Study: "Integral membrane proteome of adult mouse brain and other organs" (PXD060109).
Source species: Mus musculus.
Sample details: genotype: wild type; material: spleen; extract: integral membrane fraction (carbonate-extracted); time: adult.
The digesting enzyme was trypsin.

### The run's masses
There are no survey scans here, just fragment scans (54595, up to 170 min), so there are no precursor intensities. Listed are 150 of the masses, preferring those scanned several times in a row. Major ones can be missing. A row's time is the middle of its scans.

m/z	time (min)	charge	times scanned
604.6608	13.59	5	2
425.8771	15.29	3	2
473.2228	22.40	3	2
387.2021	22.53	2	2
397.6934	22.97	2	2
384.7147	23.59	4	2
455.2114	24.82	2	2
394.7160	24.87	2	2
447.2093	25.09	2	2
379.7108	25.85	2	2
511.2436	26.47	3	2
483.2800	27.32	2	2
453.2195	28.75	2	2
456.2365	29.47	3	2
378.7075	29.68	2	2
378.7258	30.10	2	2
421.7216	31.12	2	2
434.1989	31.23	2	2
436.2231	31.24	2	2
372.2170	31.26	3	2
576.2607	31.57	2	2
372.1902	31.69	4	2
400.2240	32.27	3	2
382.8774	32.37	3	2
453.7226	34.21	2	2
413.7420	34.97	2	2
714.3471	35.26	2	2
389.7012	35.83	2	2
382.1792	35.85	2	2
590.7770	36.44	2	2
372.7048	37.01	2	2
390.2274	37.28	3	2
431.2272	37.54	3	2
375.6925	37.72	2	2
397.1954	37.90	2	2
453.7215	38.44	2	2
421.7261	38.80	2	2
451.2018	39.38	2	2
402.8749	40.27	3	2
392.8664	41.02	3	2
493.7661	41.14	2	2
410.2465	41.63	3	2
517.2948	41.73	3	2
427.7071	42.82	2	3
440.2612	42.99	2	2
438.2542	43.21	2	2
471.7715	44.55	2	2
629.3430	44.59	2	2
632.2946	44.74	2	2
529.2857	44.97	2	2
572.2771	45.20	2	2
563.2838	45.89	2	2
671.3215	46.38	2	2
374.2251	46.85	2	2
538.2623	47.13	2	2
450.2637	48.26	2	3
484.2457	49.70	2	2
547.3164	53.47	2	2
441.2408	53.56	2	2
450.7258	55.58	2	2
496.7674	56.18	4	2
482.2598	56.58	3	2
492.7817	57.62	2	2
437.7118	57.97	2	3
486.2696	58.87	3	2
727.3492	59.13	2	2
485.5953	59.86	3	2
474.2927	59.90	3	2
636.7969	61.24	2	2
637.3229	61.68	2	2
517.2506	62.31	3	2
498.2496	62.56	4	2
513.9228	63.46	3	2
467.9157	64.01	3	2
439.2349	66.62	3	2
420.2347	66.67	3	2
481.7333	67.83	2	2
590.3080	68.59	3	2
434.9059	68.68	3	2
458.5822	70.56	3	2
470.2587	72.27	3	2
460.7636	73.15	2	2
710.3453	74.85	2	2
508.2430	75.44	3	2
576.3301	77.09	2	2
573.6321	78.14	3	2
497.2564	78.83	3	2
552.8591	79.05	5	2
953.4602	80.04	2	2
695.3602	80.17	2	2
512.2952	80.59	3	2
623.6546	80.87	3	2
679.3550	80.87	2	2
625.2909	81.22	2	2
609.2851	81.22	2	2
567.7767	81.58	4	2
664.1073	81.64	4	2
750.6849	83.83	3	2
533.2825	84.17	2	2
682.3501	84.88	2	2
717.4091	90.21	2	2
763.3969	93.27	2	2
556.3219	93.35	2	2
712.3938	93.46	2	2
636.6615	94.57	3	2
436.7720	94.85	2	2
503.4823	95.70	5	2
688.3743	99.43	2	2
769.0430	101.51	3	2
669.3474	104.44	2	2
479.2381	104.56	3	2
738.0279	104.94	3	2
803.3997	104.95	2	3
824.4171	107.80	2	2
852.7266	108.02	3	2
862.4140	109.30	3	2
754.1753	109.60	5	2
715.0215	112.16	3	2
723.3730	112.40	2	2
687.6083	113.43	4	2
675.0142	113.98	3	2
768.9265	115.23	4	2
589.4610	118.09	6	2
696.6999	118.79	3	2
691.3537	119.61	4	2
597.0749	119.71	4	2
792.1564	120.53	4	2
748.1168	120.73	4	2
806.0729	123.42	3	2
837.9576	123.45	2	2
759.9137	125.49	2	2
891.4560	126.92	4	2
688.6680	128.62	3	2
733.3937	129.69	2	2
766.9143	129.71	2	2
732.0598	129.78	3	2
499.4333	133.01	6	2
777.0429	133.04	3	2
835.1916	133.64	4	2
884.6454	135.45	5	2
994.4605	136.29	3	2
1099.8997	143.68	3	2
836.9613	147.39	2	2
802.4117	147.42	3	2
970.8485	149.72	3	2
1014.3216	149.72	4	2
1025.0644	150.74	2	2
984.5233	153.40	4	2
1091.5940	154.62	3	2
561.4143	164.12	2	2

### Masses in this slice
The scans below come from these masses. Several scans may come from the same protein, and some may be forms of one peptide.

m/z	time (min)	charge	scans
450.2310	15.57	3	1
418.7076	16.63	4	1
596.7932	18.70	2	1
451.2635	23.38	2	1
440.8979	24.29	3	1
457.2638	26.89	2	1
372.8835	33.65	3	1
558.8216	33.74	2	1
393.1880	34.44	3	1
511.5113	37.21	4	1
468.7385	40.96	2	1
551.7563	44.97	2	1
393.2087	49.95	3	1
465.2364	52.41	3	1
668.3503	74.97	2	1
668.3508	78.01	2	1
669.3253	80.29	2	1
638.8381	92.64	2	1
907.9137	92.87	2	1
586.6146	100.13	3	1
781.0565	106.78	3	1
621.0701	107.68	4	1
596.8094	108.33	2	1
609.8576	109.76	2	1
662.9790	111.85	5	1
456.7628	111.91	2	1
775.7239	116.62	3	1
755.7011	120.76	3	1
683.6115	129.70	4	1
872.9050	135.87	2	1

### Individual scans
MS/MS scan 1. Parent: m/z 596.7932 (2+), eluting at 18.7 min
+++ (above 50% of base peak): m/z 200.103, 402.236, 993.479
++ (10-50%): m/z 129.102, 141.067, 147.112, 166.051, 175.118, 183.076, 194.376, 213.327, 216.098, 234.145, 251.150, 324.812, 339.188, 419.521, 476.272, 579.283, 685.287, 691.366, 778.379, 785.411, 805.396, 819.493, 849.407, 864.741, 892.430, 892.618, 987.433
Rank 1: AQTSNSQEISK - very strong
Source protein: Sp110 nuclear body protein (Sp110, Q8BVK9)
Fragment ions:
147.11: y1+ +K
234.15: y2+ +S
476.27: y4+ +EI
691.37: y6+ +SQ
805.40: y7+ +N
892.43: y8+ +S
993.48: y9+ +T
200.10: b2+ +AQ
129.10: y1-H2O+
183.08: b2-NH3+
216.10: int. SQ

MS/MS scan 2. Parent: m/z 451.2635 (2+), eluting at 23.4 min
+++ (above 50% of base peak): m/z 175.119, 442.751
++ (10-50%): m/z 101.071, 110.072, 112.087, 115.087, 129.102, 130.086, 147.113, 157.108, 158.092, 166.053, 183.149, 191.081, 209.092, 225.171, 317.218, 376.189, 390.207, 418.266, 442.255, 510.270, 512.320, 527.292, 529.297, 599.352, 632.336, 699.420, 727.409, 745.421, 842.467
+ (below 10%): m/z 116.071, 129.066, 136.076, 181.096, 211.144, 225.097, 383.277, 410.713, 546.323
Rank 1: RILESQR - strong
Source protein: Plasmalemma vesicle-associated protein (Plvap, Q91VC4)
Fragment ions:
175.12: y1+ +R
390.21: y3+ +SQ
632.34: y5+ +LE
745.42: y6+ +I
383.28: b3+ +RIL
512.32: b4+ +E
599.35: b5+ +S
727.41: b6+ +Q
157.11: y1-H2O+
158.09: y1-NH3+
699.42: a6+
442.26: prec-H2O++
442.75: prec-NH3++
101.07: Imm-Q
112.09: Imm-R-NH3

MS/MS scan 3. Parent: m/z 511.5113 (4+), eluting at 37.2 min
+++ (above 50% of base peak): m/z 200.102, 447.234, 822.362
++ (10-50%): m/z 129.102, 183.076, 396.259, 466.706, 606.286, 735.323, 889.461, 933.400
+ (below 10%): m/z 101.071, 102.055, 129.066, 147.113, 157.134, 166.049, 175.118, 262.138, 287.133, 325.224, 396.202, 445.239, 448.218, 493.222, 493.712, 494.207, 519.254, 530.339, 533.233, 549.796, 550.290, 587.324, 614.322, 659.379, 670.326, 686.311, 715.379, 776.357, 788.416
Rank 1: ERQQQEQQVTEENLRK - strong
Source protein: Plasmalemma vesicle-associated protein (Plvap, Q91VC4)
Fragment ions:
147.11: y1+ +K
530.34: y4+ +NLR
659.38: y5+ +E
788.42: y6+ +E
889.46: y7+ +T
445.24: y7++
670.33: b5+
129.10: y1-H2O+
549.80: y9-H2O++
550.29: y9-NH3++
614.32: y10-NH3++
396.20: b3-H2O+
102.06: a1+
101.07: Imm-Q

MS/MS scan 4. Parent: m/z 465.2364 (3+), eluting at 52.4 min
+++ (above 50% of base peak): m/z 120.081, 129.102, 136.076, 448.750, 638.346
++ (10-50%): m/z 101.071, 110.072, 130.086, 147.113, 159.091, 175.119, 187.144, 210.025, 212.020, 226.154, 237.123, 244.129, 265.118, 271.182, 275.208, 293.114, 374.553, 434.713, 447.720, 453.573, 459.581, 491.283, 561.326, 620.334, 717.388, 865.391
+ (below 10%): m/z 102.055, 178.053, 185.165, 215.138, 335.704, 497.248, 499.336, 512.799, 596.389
Rank 1: TLWKDDSSTNVK - strong
Source protein: Sp110 nuclear body protein (Sp110, Q8BVK9)
Fragment ions:
147.11: y1+ +K
865.39: y8+
497.25: y9++ +K
215.14: b2+ +TL
129.10: y1-H2O+
130.09: y1-NH3+
187.14: a2+
159.09: Imm-W

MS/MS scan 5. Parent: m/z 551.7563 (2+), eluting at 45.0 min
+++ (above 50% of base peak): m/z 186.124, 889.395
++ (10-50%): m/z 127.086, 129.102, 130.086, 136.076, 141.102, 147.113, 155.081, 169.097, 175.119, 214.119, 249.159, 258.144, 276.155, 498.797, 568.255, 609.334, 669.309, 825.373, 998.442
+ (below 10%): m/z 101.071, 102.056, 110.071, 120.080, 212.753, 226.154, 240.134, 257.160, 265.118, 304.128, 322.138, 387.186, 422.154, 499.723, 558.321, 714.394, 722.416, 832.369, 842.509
Rank 1: NVGYTYEEK - very strong
Source protein: Sp110 nuclear body protein (Sp110, Q8BVK9)
Fragment ions:
147.11: y1+ +K
276.16: y2+ +E
669.31: y5+ +TYE
832.37: y6+ +Y
889.40: y7+ +G
214.12: b2+ +NV
129.10: y1-H2O+
130.09: y1-NH3+
258.14: y2-H2O+
387.19: y3-H2O+
186.12: a2+
265.12: int. YT
304.13: int. GYT-H2O
322.14: int. GYT
422.15: int. YEE
102.06: Imm-E
136.08: Imm-Y

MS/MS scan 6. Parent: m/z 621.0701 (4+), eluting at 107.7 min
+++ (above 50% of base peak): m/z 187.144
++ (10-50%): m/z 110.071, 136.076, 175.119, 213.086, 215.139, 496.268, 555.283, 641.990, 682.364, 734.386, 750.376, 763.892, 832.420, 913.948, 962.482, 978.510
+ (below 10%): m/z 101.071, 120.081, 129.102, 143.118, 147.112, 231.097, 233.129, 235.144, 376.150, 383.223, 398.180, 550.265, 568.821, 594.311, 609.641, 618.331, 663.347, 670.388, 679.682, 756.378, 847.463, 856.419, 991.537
Rank 1: TLETLPYHYQLMPEYASLRR - very strong
Source protein: Plasmalemma vesicle-associated protein (Plvap, Q91VC4)
Fragment ions:
175.12: y1+ +R
383.22: y6++
991.54: y8+ +PE
496.27: y8++
618.33: y10++ +LM
682.36: y11++ +Q
763.89: y12++ +Y
832.42: y13++ +H
555.28: y13+++
913.95: y14++ +Y
609.64: y14+++
962.48: y15++ +P
641.99: y15+++
679.68: y16+++ +L
756.38: y18+++ +ET
215.14: b2+ +TL
187.14: a2+
213.09: int. ET-H2O
231.10: int. ET
398.18: int. PYH
101.07: Imm-Q
110.07: Imm-H
136.08: Imm-Y

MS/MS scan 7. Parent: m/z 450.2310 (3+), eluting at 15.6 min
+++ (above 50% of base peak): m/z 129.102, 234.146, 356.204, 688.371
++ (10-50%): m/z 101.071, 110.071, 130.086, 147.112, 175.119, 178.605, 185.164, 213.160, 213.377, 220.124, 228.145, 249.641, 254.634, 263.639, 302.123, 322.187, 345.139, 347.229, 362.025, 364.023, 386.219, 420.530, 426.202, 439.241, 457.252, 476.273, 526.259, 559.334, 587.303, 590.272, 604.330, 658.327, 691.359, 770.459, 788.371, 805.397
Relative to scan 1, this peptide measures about 156.10 Da heavier. Shared peaks include that scan's y1+, y2+, y4+, y6+ and y7+. Moved by the same mass: scan 1's b2+ to 356.20 (b3+ here).
Rank 1: RAQTSNSQEISK - very strong
Source protein: Sp110 nuclear body protein (Sp110, Q8BVK9)
Fragment ions:
147.11: y1+ +K
234.15: y2+ +S
347.23: y3+ +I
476.27: y4+ +E
604.33: y5+ +Q
691.36: y6+ +S
805.40: y7+ +N
228.15: b2+ +RA
356.20: b3+ +Q
178.61: b3++
457.25: b4+ +T
658.33: b6+ +SN
129.10: y1-H2O+
130.09: y1-NH3+
587.30: y5-NH3+
788.37: y7-NH3+
439.24: b4-H2O+
220.12: b4-H2O++
263.64: b5-H2O++
345.14: int. SQE
101.07: Imm-Q

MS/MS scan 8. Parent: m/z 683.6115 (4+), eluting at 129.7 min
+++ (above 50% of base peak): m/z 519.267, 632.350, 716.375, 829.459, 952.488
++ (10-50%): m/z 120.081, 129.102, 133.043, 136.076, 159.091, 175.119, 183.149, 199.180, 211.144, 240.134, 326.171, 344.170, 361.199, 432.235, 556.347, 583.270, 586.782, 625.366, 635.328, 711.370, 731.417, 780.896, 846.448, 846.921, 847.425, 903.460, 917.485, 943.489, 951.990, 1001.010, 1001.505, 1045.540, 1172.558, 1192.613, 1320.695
Rank 1: KVQSLC[+57.0215]IPLDQEKFQADVLSAWR - very strong
Source protein: Plasmalemma vesicle-associated protein (Plvap, Q91VC4)
Fragment ions:
175.12: y1+ +R
361.20: y2+ +W
432.24: y3+ +A
519.27: y4+ +S
632.35: y5+ +L
731.42: y6+ +V
846.45: y7+ +D
917.49: y8+ +A
1045.54: y9+ +Q
1192.61: y10+ +F
1320.70: y11+ +K
846.92: y14++ +DQE
903.46: y15++ +L
951.99: y16++ +P
556.35: b5+
716.38: b6+ +C[+57.0215]
829.46: b7+ +I
943.49: b16++
1001.01: b17++ +D
344.17: y2-NH3+
780.90: y13-NH3++
211.14: b2-NH3+
326.17: int. PLD
583.27: int. PLDQE
711.37: int. PLDQEK
120.08: Imm-F
133.04: Imm-C(cam)
159.09: Imm-W
847.43: y14++ 13C
952.49: y16++ 13C
1001.51: b17++ 13C

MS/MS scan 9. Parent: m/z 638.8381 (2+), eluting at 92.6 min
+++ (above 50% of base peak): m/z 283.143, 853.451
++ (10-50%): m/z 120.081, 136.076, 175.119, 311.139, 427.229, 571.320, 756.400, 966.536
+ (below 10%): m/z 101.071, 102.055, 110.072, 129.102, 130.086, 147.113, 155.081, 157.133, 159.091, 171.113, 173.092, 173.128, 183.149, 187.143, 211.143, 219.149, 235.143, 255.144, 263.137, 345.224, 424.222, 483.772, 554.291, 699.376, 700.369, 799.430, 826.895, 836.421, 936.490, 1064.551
Rank 1: FYLPGQPEGIR - very strong
Source protein: CD166 antigen (Alcam, Q61490)
Fragment ions:
175.12: y1+ +R
345.22: y3+ +GI
571.32: y5+ +PE
699.38: y6+ +Q
756.40: y7+ +G
853.45: y8+ +P
427.23: y8++
966.54: y9+ +L
483.77: y9++
311.14: b2+ +FY
424.22: b3+ +L
554.29: y5-NH3+
836.42: y8-NH3+
283.14: a2+
155.08: int. PG
171.11: int. GI
183.15: int. LP-CO
211.14: int. LP
101.07: Imm-Q
102.06: Imm-E
120.08: Imm-F
136.08: Imm-Y

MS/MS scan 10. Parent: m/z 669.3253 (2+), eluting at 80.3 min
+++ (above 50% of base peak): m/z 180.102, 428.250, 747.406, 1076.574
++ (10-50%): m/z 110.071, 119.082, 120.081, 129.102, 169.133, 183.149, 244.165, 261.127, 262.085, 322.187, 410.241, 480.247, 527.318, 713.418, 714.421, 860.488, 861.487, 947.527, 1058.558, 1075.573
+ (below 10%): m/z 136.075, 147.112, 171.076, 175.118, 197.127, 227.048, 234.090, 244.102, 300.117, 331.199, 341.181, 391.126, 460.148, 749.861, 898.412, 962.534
Rank 1: TC[+57.0215]ESLPGIMTTK - very strong
Source protein: Plasmalemma vesicle-associated protein (Plvap, Q91VC4)
Fragment ions:
147.11: y1+ +K
480.25: y4+ +MTT
747.41: y7+ +PGI
860.49: y8+ +L
947.53: y9+ +S
262.09: b2+ +TC[+57.0215]
391.13: b3+ +E
129.10: y1-H2O+
331.20: y3-H2O+
1058.56: y10-H2O+
460.15: b4-H2O+
234.09: a2+
861.49: y8+ 13C
Probable co-eluting peptide: IM[+15.9949]NTFSVVPSPK (2+, m/z 668.35): y2+ 244.17, b2+ 261.13, y4+ 428.25, y5+ 527.32, y7+ 713.42, y10+ 1075.57

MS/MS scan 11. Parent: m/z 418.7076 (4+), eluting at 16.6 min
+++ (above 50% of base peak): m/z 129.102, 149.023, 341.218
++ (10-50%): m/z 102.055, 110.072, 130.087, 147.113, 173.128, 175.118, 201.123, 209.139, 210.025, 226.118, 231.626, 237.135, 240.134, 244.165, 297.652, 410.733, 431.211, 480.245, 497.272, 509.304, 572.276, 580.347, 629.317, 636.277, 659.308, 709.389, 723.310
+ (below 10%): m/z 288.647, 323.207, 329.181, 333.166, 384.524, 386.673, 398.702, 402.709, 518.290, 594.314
Rank 1: HVNKDLGNM[+15.9949]EENKK - strong
Source protein: CD166 antigen (Alcam, Q61490)
Fragment ions:
147.11: y1+ +K
518.29: y4+ +ENK
237.14: b2+ +HV
297.65: b5++ +NKD
129.10: y1-H2O+
130.09: y1-NH3+
629.32: y5-H2O+
333.17: b3-H2O+
231.63: b4-NH3++
288.65: b5-H2O++
431.21: b8-NH3++
209.14: a2+
402.71: prec-CH4SO++++
102.06: Imm-E
110.07: Imm-H
Probable co-eluting peptide: KEAPAPPK (2+, m/z 419.24): y2+ 244.17, b3+ 329.18, y3+ 341.22, b5+ 497.27, y5+ 509.30, y6+ 580.35, y7+ 709.39

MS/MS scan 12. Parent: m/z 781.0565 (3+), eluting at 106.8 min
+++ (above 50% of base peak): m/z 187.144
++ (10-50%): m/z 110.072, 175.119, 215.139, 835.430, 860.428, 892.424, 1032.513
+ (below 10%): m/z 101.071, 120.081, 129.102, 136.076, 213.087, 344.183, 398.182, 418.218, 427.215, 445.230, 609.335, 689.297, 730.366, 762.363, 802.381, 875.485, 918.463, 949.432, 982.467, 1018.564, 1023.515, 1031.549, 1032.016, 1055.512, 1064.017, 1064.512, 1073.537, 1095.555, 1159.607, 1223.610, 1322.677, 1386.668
Relative to scan 6, this peptide measures about 140.10 Da lighter. The peaks in common include scan 6's b2+ and y1+. Shifted by that mass, divided by the ion's charge: scan 6's y13++ to 762.36 (y12++ here), y15++ to 892.42 (y14++ here).
Rank 1: TLETLPYHYQLM[+15.9949]PEYASLR - very strong
Source protein: Plasmalemma vesicle-associated protein (Plvap, Q91VC4)
Fragment ions:
175.12: y1+ +R
609.34: y5+
835.43: y7+ +PE
418.22: y7++
982.47: y8+ +M[+15.9949]
1095.56: y9+ +L
1223.61: y10+ +Q
1386.67: y11+ +Y
762.36: y12++ +H
892.42: y14++ +PY
1064.02: y17++ +ETL
215.14: b2+ +TL
344.18: b3+ +E
445.23: b4+ +T
918.46: y8-CH4SO+
1031.55: y9-CH4SO+
1159.61: y10-CH4SO+
1322.68: y11-CH4SO+
730.37: y12-CH4SO++
860.43: y14-CH4SO++
1032.02: y17-CH4SO++
1055.51: y17-NH3++
427.22: b4-H2O+
187.14: a2+
398.18: int. PYH
101.07: Imm-Q
110.07: Imm-H
136.08: Imm-Y
1032.51: y17-CH4SO++ 13C
1064.51: y17++ 13C

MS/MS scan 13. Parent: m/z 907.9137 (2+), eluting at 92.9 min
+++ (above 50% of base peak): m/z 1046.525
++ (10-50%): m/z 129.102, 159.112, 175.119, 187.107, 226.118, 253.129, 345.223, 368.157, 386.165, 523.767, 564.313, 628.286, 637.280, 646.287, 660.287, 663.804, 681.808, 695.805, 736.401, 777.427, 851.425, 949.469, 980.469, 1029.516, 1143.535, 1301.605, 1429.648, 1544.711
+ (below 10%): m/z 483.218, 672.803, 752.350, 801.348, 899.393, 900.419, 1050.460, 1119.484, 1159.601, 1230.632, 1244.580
Rank 1: [+27.9949]-NKDQGTYEDYVEGLR - strong
Source protein: Myosin light polypeptide 6 (Myl6, Q60605)
Fragment ions:
175.12: y1+ +R
345.22: y3+ +GL
736.40: y6+ +YVE
851.43: y7+ +D
980.47: y8+ +E
1143.54: y9+ +Y
1244.58: y10+ +T
1301.61: y11+ +G
1429.65: y12+ +Q
1544.71: y13+ +D
386.17: b3+ +[+27.9949]-NKD
253.13: b2-H2O+
368.16: b3-H2O+
899.39: prec-NH3++

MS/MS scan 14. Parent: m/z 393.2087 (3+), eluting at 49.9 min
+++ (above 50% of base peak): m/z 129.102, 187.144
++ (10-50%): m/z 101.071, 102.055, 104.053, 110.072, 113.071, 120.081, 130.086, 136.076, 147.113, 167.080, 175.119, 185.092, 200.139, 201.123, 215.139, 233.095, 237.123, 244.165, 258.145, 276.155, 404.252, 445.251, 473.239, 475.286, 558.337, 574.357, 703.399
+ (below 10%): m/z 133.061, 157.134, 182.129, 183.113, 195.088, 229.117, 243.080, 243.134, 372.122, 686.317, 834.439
Rank 1: TLEMEVAKEK - very strong
Source protein: Plasmalemma vesicle-associated protein (Plvap, Q91VC4)
Fragment ions:
147.11: y1+ +K
276.16: y2+ +E
404.25: y3+ +K
475.29: y4+ +A
574.36: y5+ +V
703.40: y6+ +E
834.44: y7+ +M
215.14: b2+ +TL
129.10: y1-H2O+
130.09: y1-NH3+
258.15: y2-H2O+
473.24: y8-H2O++
187.14: a2+
200.14: int. AK
201.12: int. EV-CO
229.12: int. EV
243.13: int. LE
102.06: Imm-E
104.05: Imm-M

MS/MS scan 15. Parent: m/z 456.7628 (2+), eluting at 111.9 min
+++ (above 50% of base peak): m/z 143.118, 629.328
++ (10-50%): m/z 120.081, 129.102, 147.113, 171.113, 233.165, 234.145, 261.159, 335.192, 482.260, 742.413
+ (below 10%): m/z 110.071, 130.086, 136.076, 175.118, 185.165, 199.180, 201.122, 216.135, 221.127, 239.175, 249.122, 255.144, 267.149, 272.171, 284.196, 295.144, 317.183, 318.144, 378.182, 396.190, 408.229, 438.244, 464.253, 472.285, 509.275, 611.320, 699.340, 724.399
Rank 1: GLLFFTSK - very strong
Source protein: Sp110 nuclear body protein (Sp110, Q8BVK9)
Fragment ions:
147.11: y1+ +K
234.15: y2+ +S
335.19: y3+ +T
482.26: y4+ +F
629.33: y5+ +F
742.41: y6+ +L
171.11: b2+ +GL
284.20: b3+ +L
129.10: y1-H2O+
130.09: y1-NH3+
216.14: y2-H2O+
317.18: y3-H2O+
464.25: y4-H2O+
611.32: y5-H2O+
724.40: y6-H2O+
143.12: a2+
221.13: int. FT-CO
233.17: int. LF-CO
249.12: int. FT
261.16: int. LF
267.15: int. FF-CO
295.14: int. FF
378.18: int. FFT-H2O
396.19: int. FFT
408.23: int. LFF
509.28: int. LFFT
120.08: Imm-F

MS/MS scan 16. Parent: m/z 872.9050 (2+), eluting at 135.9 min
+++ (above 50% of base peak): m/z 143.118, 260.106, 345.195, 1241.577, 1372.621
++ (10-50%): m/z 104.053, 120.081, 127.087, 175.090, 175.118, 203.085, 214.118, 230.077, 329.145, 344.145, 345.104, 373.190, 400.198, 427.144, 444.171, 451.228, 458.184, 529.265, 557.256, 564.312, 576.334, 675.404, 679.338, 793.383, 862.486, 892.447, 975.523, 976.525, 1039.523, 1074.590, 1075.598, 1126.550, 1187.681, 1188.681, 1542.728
Rank 1: no confident match

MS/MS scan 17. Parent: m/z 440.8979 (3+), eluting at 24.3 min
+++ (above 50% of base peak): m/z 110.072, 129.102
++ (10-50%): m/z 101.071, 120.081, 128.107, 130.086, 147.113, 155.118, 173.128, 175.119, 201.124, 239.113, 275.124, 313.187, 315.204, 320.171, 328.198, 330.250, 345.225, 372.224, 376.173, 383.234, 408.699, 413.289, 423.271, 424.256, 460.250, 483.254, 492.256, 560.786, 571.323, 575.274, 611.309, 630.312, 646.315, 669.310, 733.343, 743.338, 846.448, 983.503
Rank 1: VTHHFQAQGPAK - very strong
Source protein: E3 ubiquitin-protein ligase TRIM65 (Trim65, Q8BFW4)
Fragment ions:
147.11: y1+ +K
315.20: y3+ +PA
372.22: y4+ +G
571.32: y6+ +AQ
846.45: y8+ +FQ
983.50: y9+ +H
492.26: y9++
560.79: y10++ +H
611.31: y11++ +T
201.12: b2+ +VT
129.10: y1-H2O+
130.09: y1-NH3+
483.25: y5-NH3+
320.17: b3-H2O+
733.34: b6-NH3+
173.13: a2+
239.11: int. TH
275.12: int. HH
376.17: int. THH
101.07: Imm-Q
110.07: Imm-H
120.08: Imm-F

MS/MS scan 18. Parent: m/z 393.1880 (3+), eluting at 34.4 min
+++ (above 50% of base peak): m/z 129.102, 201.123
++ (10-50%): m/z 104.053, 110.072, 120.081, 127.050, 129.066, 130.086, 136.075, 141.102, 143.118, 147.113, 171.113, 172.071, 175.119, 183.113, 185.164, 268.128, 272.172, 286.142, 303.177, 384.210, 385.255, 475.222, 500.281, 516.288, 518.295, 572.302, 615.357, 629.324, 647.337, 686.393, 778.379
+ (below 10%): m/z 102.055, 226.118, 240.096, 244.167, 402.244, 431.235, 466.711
Rank 1: DLGNMEENKK - very strong
Source protein: CD166 antigen (Alcam, Q61490)
Fragment ions:
147.11: y1+ +K
518.30: y4+ +ENK
647.34: y5+ +E
778.38: y6+ +M
475.22: y8++ +GN
286.14: b3+ +DLG
129.10: y1-H2O+
130.09: y1-NH3+
500.28: y4-H2O+
629.32: y5-H2O+
466.71: y8-NH3++
268.13: b3-H2O+
201.12: a2+
102.06: Imm-E
104.05: Imm-M

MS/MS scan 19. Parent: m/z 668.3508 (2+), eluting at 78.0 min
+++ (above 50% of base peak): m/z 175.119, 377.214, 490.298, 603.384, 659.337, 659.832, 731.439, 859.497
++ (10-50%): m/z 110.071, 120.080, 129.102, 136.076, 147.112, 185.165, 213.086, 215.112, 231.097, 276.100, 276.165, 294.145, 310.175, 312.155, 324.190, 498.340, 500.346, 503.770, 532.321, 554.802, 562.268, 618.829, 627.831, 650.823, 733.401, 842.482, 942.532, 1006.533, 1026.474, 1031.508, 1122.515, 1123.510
Rank 1: ETVM[+15.9949]QQLLTTR - very strong
Source protein: Plasmalemma vesicle-associated protein (Plvap, Q91VC4)
Fragment ions:
175.12: y1+ +R
276.17: y2+ +T
377.21: y3+ +T
490.30: y4+ +L
603.38: y5+ +L
731.44: y6+ +Q
859.50: y7+ +Q
1006.53: y8+ +M[+15.9949]
503.77: y8++
231.10: b2+ +ET
942.53: y8-CH4SO+
213.09: b2-H2O+
312.16: b3-H2O+
659.34: prec-H2O++
659.83: prec-NH3++
276.10: int. M[+15.9949]Q

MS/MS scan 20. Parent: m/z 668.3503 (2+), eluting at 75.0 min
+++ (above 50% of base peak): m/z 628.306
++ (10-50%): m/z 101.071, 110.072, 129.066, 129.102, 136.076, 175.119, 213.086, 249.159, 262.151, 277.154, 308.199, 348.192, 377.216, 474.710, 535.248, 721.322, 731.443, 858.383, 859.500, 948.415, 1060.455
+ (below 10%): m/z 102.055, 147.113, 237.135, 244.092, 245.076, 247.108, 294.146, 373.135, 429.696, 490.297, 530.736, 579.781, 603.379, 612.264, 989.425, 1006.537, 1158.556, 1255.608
The same precursor as scan 19, but 3 min earlier. The peaks in common include scan 19's y1+, y3+, y4+, y5+, y6+, y7+ and y8+.
Rank 1: ETVM[+15.9949]QQLLTTR - very strong
Source protein: Plasmalemma vesicle-associated protein (Plvap, Q91VC4)
Fragment ions:
175.12: y1+ +R
377.22: y3+ +TT
490.30: y4+ +L
603.38: y5+ +L
731.44: y6+ +Q
859.50: y7+ +Q
1006.54: y8+ +M[+15.9949]
213.09: b2-H2O+
102.06: a1+
101.07: Imm-Q
Probable co-eluting peptide: IYAMHWGTDSR (2+, m/z 668.81): y2+ 262.15, b2+ 277.15, b3+ 348.19, y5+ 535.25, y6+ 721.32, y7+ 858.38, y8+ 989.43

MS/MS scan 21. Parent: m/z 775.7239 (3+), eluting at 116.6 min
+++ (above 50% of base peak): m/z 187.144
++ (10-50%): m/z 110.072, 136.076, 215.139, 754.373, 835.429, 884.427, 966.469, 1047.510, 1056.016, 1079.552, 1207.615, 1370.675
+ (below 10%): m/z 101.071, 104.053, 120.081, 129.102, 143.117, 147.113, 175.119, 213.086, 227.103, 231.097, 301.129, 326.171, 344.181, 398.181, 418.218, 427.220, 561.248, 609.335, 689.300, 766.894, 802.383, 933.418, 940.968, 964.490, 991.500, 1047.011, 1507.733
Relative to scan 12, this peptide measures about 16.00 Da lighter. Shared peaks include that scan's b2+, b3+, y1+, y5+, y7+ and y7++. Moved by the same mass, divided by the ion's charge: that scan's y8+ to 966.47, y9+ to 1079.55, y10+ to 1207.62, y11+ to 1370.68, y12++ to 754.37.
Rank 1: TLETLPYHYQLMPEYASLR - very strong
Source protein: Plasmalemma vesicle-associated protein (Plvap, Q91VC4)
Fragment ions:
175.12: y1+ +R
609.34: y5+
835.43: y7+ +PE
418.22: y7++
966.47: y8+ +M
1079.55: y9+ +L
1207.62: y10+ +Q
1370.68: y11+ +Y
1507.73: y12+ +H
754.37: y12++
884.43: y14++ +PY
940.97: y15++ +L
991.50: y16++ +T
1056.02: y17++ +E
215.14: b2+ +TL
344.18: b3+ +E
1047.01: y17-H2O++
1047.51: y17-NH3++
326.17: b3-H2O+
427.22: b4-H2O+
187.14: a2+
213.09: int. ET-H2O
227.10: int. PE
231.10: int. ET
301.13: int. YH
398.18: int. PYH
561.25: int. PYHY
689.30: int. PYHYQ
802.38: int. PYHYQL
101.07: Imm-Q
104.05: Imm-M
110.07: Imm-H
136.08: Imm-Y

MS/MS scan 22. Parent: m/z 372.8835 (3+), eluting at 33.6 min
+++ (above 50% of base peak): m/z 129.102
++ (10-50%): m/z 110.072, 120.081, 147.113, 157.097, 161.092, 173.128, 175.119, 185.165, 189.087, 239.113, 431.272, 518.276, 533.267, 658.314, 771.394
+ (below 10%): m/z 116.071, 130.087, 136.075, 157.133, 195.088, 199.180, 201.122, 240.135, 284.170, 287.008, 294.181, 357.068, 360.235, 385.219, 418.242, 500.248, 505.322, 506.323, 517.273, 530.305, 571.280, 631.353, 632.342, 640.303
Rank 1: DKESLLAGKR - strong
Source protein: Plasmalemma vesicle-associated protein (Plvap, Q91VC4)
Fragment ions:
175.12: y1+ +R
360.24: y3+ +GK
431.27: y4+ +A

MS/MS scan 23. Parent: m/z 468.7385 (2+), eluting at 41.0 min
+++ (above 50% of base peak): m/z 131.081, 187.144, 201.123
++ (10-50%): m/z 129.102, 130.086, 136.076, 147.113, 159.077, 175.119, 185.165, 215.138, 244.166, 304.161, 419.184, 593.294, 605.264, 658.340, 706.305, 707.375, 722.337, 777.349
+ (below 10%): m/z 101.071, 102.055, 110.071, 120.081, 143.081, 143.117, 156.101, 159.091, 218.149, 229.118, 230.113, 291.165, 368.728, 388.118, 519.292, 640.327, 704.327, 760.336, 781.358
Relative to scan 14, this peptide measures about 241.14 Da lighter. Shared peaks include scan 14's b2+ and y1+. Shifted by that mass: that scan's y7+ to 593.29 (y5+ here).
Rank 1: TLEM[+15.9949]EVAK - very strong
Source protein: Plasmalemma vesicle-associated protein (Plvap, Q91VC4)
Fragment ions:
147.11: y1+ +K
218.15: y2+ +A
593.29: y5+ +M[+15.9949]EV
722.34: y6+ +E
215.14: b2+ +TL
129.10: y1-H2O+
130.09: y1-NH3+
201.12: y2-NH3+
658.34: y6-CH4SO+
704.33: y6-H2O+
187.14: a2+
102.06: Imm-E

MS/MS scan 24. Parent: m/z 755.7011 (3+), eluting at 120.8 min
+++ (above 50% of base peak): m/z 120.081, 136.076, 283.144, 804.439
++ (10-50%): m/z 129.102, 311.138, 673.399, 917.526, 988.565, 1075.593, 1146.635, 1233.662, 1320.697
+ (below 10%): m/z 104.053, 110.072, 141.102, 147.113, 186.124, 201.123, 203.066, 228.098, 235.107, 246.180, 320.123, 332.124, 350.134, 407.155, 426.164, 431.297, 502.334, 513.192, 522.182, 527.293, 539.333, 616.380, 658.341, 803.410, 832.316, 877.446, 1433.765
Rank 1: no reliable match

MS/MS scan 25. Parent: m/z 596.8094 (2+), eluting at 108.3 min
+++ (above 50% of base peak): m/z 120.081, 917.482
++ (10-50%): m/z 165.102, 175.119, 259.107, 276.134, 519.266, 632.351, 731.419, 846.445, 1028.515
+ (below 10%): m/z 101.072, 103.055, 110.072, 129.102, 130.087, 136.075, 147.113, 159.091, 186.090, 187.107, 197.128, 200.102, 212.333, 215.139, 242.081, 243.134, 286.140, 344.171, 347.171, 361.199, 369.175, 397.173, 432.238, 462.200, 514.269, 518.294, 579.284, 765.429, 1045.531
Against scan 8, this peptide measures about 1538.81 Da lighter. Recurring here: scan 8's y1+, y2+, y3+, y4+, y5+, y6+, y7+ and y8+.
Rank 1: FQADVLSAWR - very strong
Source protein: Plasmalemma vesicle-associated protein (Plvap, Q91VC4)
Fragment ions:
175.12: y1+ +R
361.20: y2+ +W
432.24: y3+ +A
519.27: y4+ +S
632.35: y5+ +L
731.42: y6+ +V
846.45: y7+ +D
917.48: y8+ +A
276.13: b2+ +FQ
347.17: b3+ +A
462.20: b4+ +D
344.17: y2-NH3+
1028.52: y9-NH3+
514.27: y9-H2O++
259.11: b2-NH3+
200.10: int. QA
286.14: int. ADV
101.07: Imm-Q
120.08: Imm-F
159.09: Imm-W

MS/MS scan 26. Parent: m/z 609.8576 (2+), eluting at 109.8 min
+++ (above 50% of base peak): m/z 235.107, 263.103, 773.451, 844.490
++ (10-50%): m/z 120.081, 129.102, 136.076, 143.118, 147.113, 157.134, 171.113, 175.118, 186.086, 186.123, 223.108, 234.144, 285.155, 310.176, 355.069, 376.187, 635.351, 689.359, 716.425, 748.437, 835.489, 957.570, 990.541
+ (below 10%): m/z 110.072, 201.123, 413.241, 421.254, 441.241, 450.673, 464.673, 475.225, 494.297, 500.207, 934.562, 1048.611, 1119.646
Rank 1: VANVS[+27.9949]LLALYK - strong
Source protein: Small ribosomal subunit protein uS12 (Rps23, P62267)
Fragment ions:
147.11: y1+ +K
310.18: y2+ +Y
494.30: y4+ +AL
835.49: y7+ +S[+27.9949]LL
934.56: y8+ +V
1048.61: y9+ +N
1119.65: y10+ +A
171.11: b2+ +VA
285.16: b3+ +N
129.10: y1-H2O+
143.12: a2+
413.24: int. S[+27.9949]LLA
136.08: Imm-Y

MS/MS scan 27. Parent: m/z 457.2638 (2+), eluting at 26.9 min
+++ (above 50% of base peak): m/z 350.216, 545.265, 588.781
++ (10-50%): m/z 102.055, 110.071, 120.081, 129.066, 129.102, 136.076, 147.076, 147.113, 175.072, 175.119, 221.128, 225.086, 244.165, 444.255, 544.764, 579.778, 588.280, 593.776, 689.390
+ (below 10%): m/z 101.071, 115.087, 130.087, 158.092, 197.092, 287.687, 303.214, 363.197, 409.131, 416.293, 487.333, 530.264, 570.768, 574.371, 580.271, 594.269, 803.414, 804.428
Rank 1: QPNSAIRK - strong
Source protein: Small ribosomal subunit protein uS12 (Rps23, P62267)
Fragment ions:
147.11: y1+ +K
303.21: y2+ +R
416.29: y3+ +I
487.33: y4+ +A
574.37: y5+ +S
287.69: y5++
129.10: y1-H2O+
130.09: y1-NH3+
101.07: a1+

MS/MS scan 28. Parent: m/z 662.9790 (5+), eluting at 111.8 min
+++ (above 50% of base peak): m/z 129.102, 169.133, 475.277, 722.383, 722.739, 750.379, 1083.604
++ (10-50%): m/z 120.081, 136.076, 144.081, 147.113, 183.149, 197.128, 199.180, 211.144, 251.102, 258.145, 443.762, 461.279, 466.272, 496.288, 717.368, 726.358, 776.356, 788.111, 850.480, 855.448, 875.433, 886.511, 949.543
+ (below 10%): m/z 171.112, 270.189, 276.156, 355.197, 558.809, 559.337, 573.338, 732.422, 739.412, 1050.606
Rank 1: unknown

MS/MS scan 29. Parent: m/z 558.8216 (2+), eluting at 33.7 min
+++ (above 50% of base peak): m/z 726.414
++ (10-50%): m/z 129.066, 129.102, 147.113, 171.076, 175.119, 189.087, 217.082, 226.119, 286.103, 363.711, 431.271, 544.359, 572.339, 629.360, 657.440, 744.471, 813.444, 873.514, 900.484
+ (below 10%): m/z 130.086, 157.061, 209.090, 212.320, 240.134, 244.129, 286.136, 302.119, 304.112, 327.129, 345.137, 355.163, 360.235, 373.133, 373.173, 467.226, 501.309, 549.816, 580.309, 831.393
The same neutral mass as scan 22, at another charge and at about the same time. Recurring here: scan 22's y1+, y3+ and y4+.
Rank 1: DKESLLAGKR - very strong
Source protein: Plasmalemma vesicle-associated protein (Plvap, Q91VC4)
Fragment ions:
175.12: y1+ +R
360.24: y3+ +GK
431.27: y4+ +A
544.36: y5+ +L
657.44: y6+ +L
744.47: y7+ +S
873.51: y8+ +E
501.31: y9++ +K
244.13: b2+ +DK
373.17: b3+ +E
226.12: b2-H2O+
355.16: b3-H2O+
549.82: prec-H2O++

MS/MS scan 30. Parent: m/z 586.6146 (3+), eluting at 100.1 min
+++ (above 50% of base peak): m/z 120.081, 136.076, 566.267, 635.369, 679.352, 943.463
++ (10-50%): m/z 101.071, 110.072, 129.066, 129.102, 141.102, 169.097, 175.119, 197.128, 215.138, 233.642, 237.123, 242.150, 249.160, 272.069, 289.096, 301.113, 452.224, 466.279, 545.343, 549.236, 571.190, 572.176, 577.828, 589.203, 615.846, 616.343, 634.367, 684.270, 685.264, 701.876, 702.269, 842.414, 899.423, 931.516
Rank 1: QC[+57.0215]QGDLITYINYNR - very strong
Source protein: Plasmalemma vesicle-associated protein (Plvap, Q91VC4)
Fragment ions:
175.12: y1+ +R
452.22: y3+ +YN
566.27: y4+ +N
679.35: y5+ +I
842.41: y6+ +Y
943.46: y7+ +T
289.10: b2+ +QC[+57.0215]
589.20: b5+ +QGD
549.24: y4-NH3+
272.07: b2-NH3+
571.19: b5-H2O+
572.18: b5-NH3+
684.27: b6-H2O+
685.26: b6-NH3+
101.07: a1+
197.13: int. IT-H2O
215.14: int. IT
301.11: int. QGD
136.08: Imm-Y

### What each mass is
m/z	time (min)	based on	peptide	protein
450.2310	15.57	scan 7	RAQTSNSQEISK	Sp110
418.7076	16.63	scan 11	HVNKDLGNM[+15.9949]EENKK	Alcam
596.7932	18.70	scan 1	AQTSNSQEISK	Sp110
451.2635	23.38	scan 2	RILESQR	Plvap
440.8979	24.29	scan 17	VTHHFQAQGPAK	Trim65
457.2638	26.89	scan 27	QPNSAIRK	Rps23
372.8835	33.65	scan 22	DKESLLAGKR	Plvap
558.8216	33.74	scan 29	DKESLLAGKR	Plvap
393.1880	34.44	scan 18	DLGNMEENKK	Alcam
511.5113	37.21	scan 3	ERQQQEQQVTEENLRK	Plvap
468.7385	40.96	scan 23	TLEM[+15.9949]EVAK	Plvap
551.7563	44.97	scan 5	NVGYTYEEK	Sp110
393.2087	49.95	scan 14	TLEMEVAKEK	Plvap
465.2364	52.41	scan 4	TLWKDDSSTNVK	Sp110
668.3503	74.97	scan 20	ETVM[+15.9949]QQLLTTR	Plvap
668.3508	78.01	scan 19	ETVM[+15.9949]QQLLTTR	Plvap
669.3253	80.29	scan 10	TC[+57.0215]ESLPGIMTTK	Plvap
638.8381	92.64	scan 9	FYLPGQPEGIR	Alcam
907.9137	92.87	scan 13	[+27.9949]-NKDQGTYEDYVEGLR	Myl6
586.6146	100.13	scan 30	QC[+57.0215]QGDLITYINYNR	Plvap
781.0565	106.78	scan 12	TLETLPYHYQLM[+15.9949]PEYASLR	Plvap
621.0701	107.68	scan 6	TLETLPYHYQLMPEYASLRR	Plvap
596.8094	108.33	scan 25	FQADVLSAWR	Plvap
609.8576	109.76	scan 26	VANVS[+27.9949]LLALYK	Rps23
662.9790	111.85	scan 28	unlabelled	-
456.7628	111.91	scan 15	GLLFFTSK	Sp110
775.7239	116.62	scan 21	TLETLPYHYQLMPEYASLR	Plvap
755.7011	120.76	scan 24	unlabelled	-
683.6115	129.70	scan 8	KVQSLC[+57.0215]IPLDQEKFQADVLSAWR	Plvap
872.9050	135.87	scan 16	unlabelled	-

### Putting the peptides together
- Scans 1, 4, 5, 7 and 15: 5 peptides of Sp110 nuclear body protein (Sp110, Q8BVK9). These scans cover residues 105-113, 293-304, 316-327 and 430-437 of its 445 residues.
- Scans 2, 3, 6, 8, 10, 12, 14, 19, 20, 21, 22, 23, 25, 29 and 30: 12 peptides of Plasmalemma vesicle-associated protein (Plvap, Q91VC4). These scans cover residues 95-105, 117-130, 166-175, 181-190, 204-241, 248-279 and 420-426 of its 438 residues.
- Scans 9, 11 and 18: 3 peptides of CD166 antigen (Alcam, Q61490). These scans cover residues 283-293 and 560-573 of its 583 residues.
- Scans 26 and 27: 2 peptides of Small ribosomal subunit protein uS12 (Rps23, P62267). These scans cover residues 61-68 and 125-135 of its 143 residues.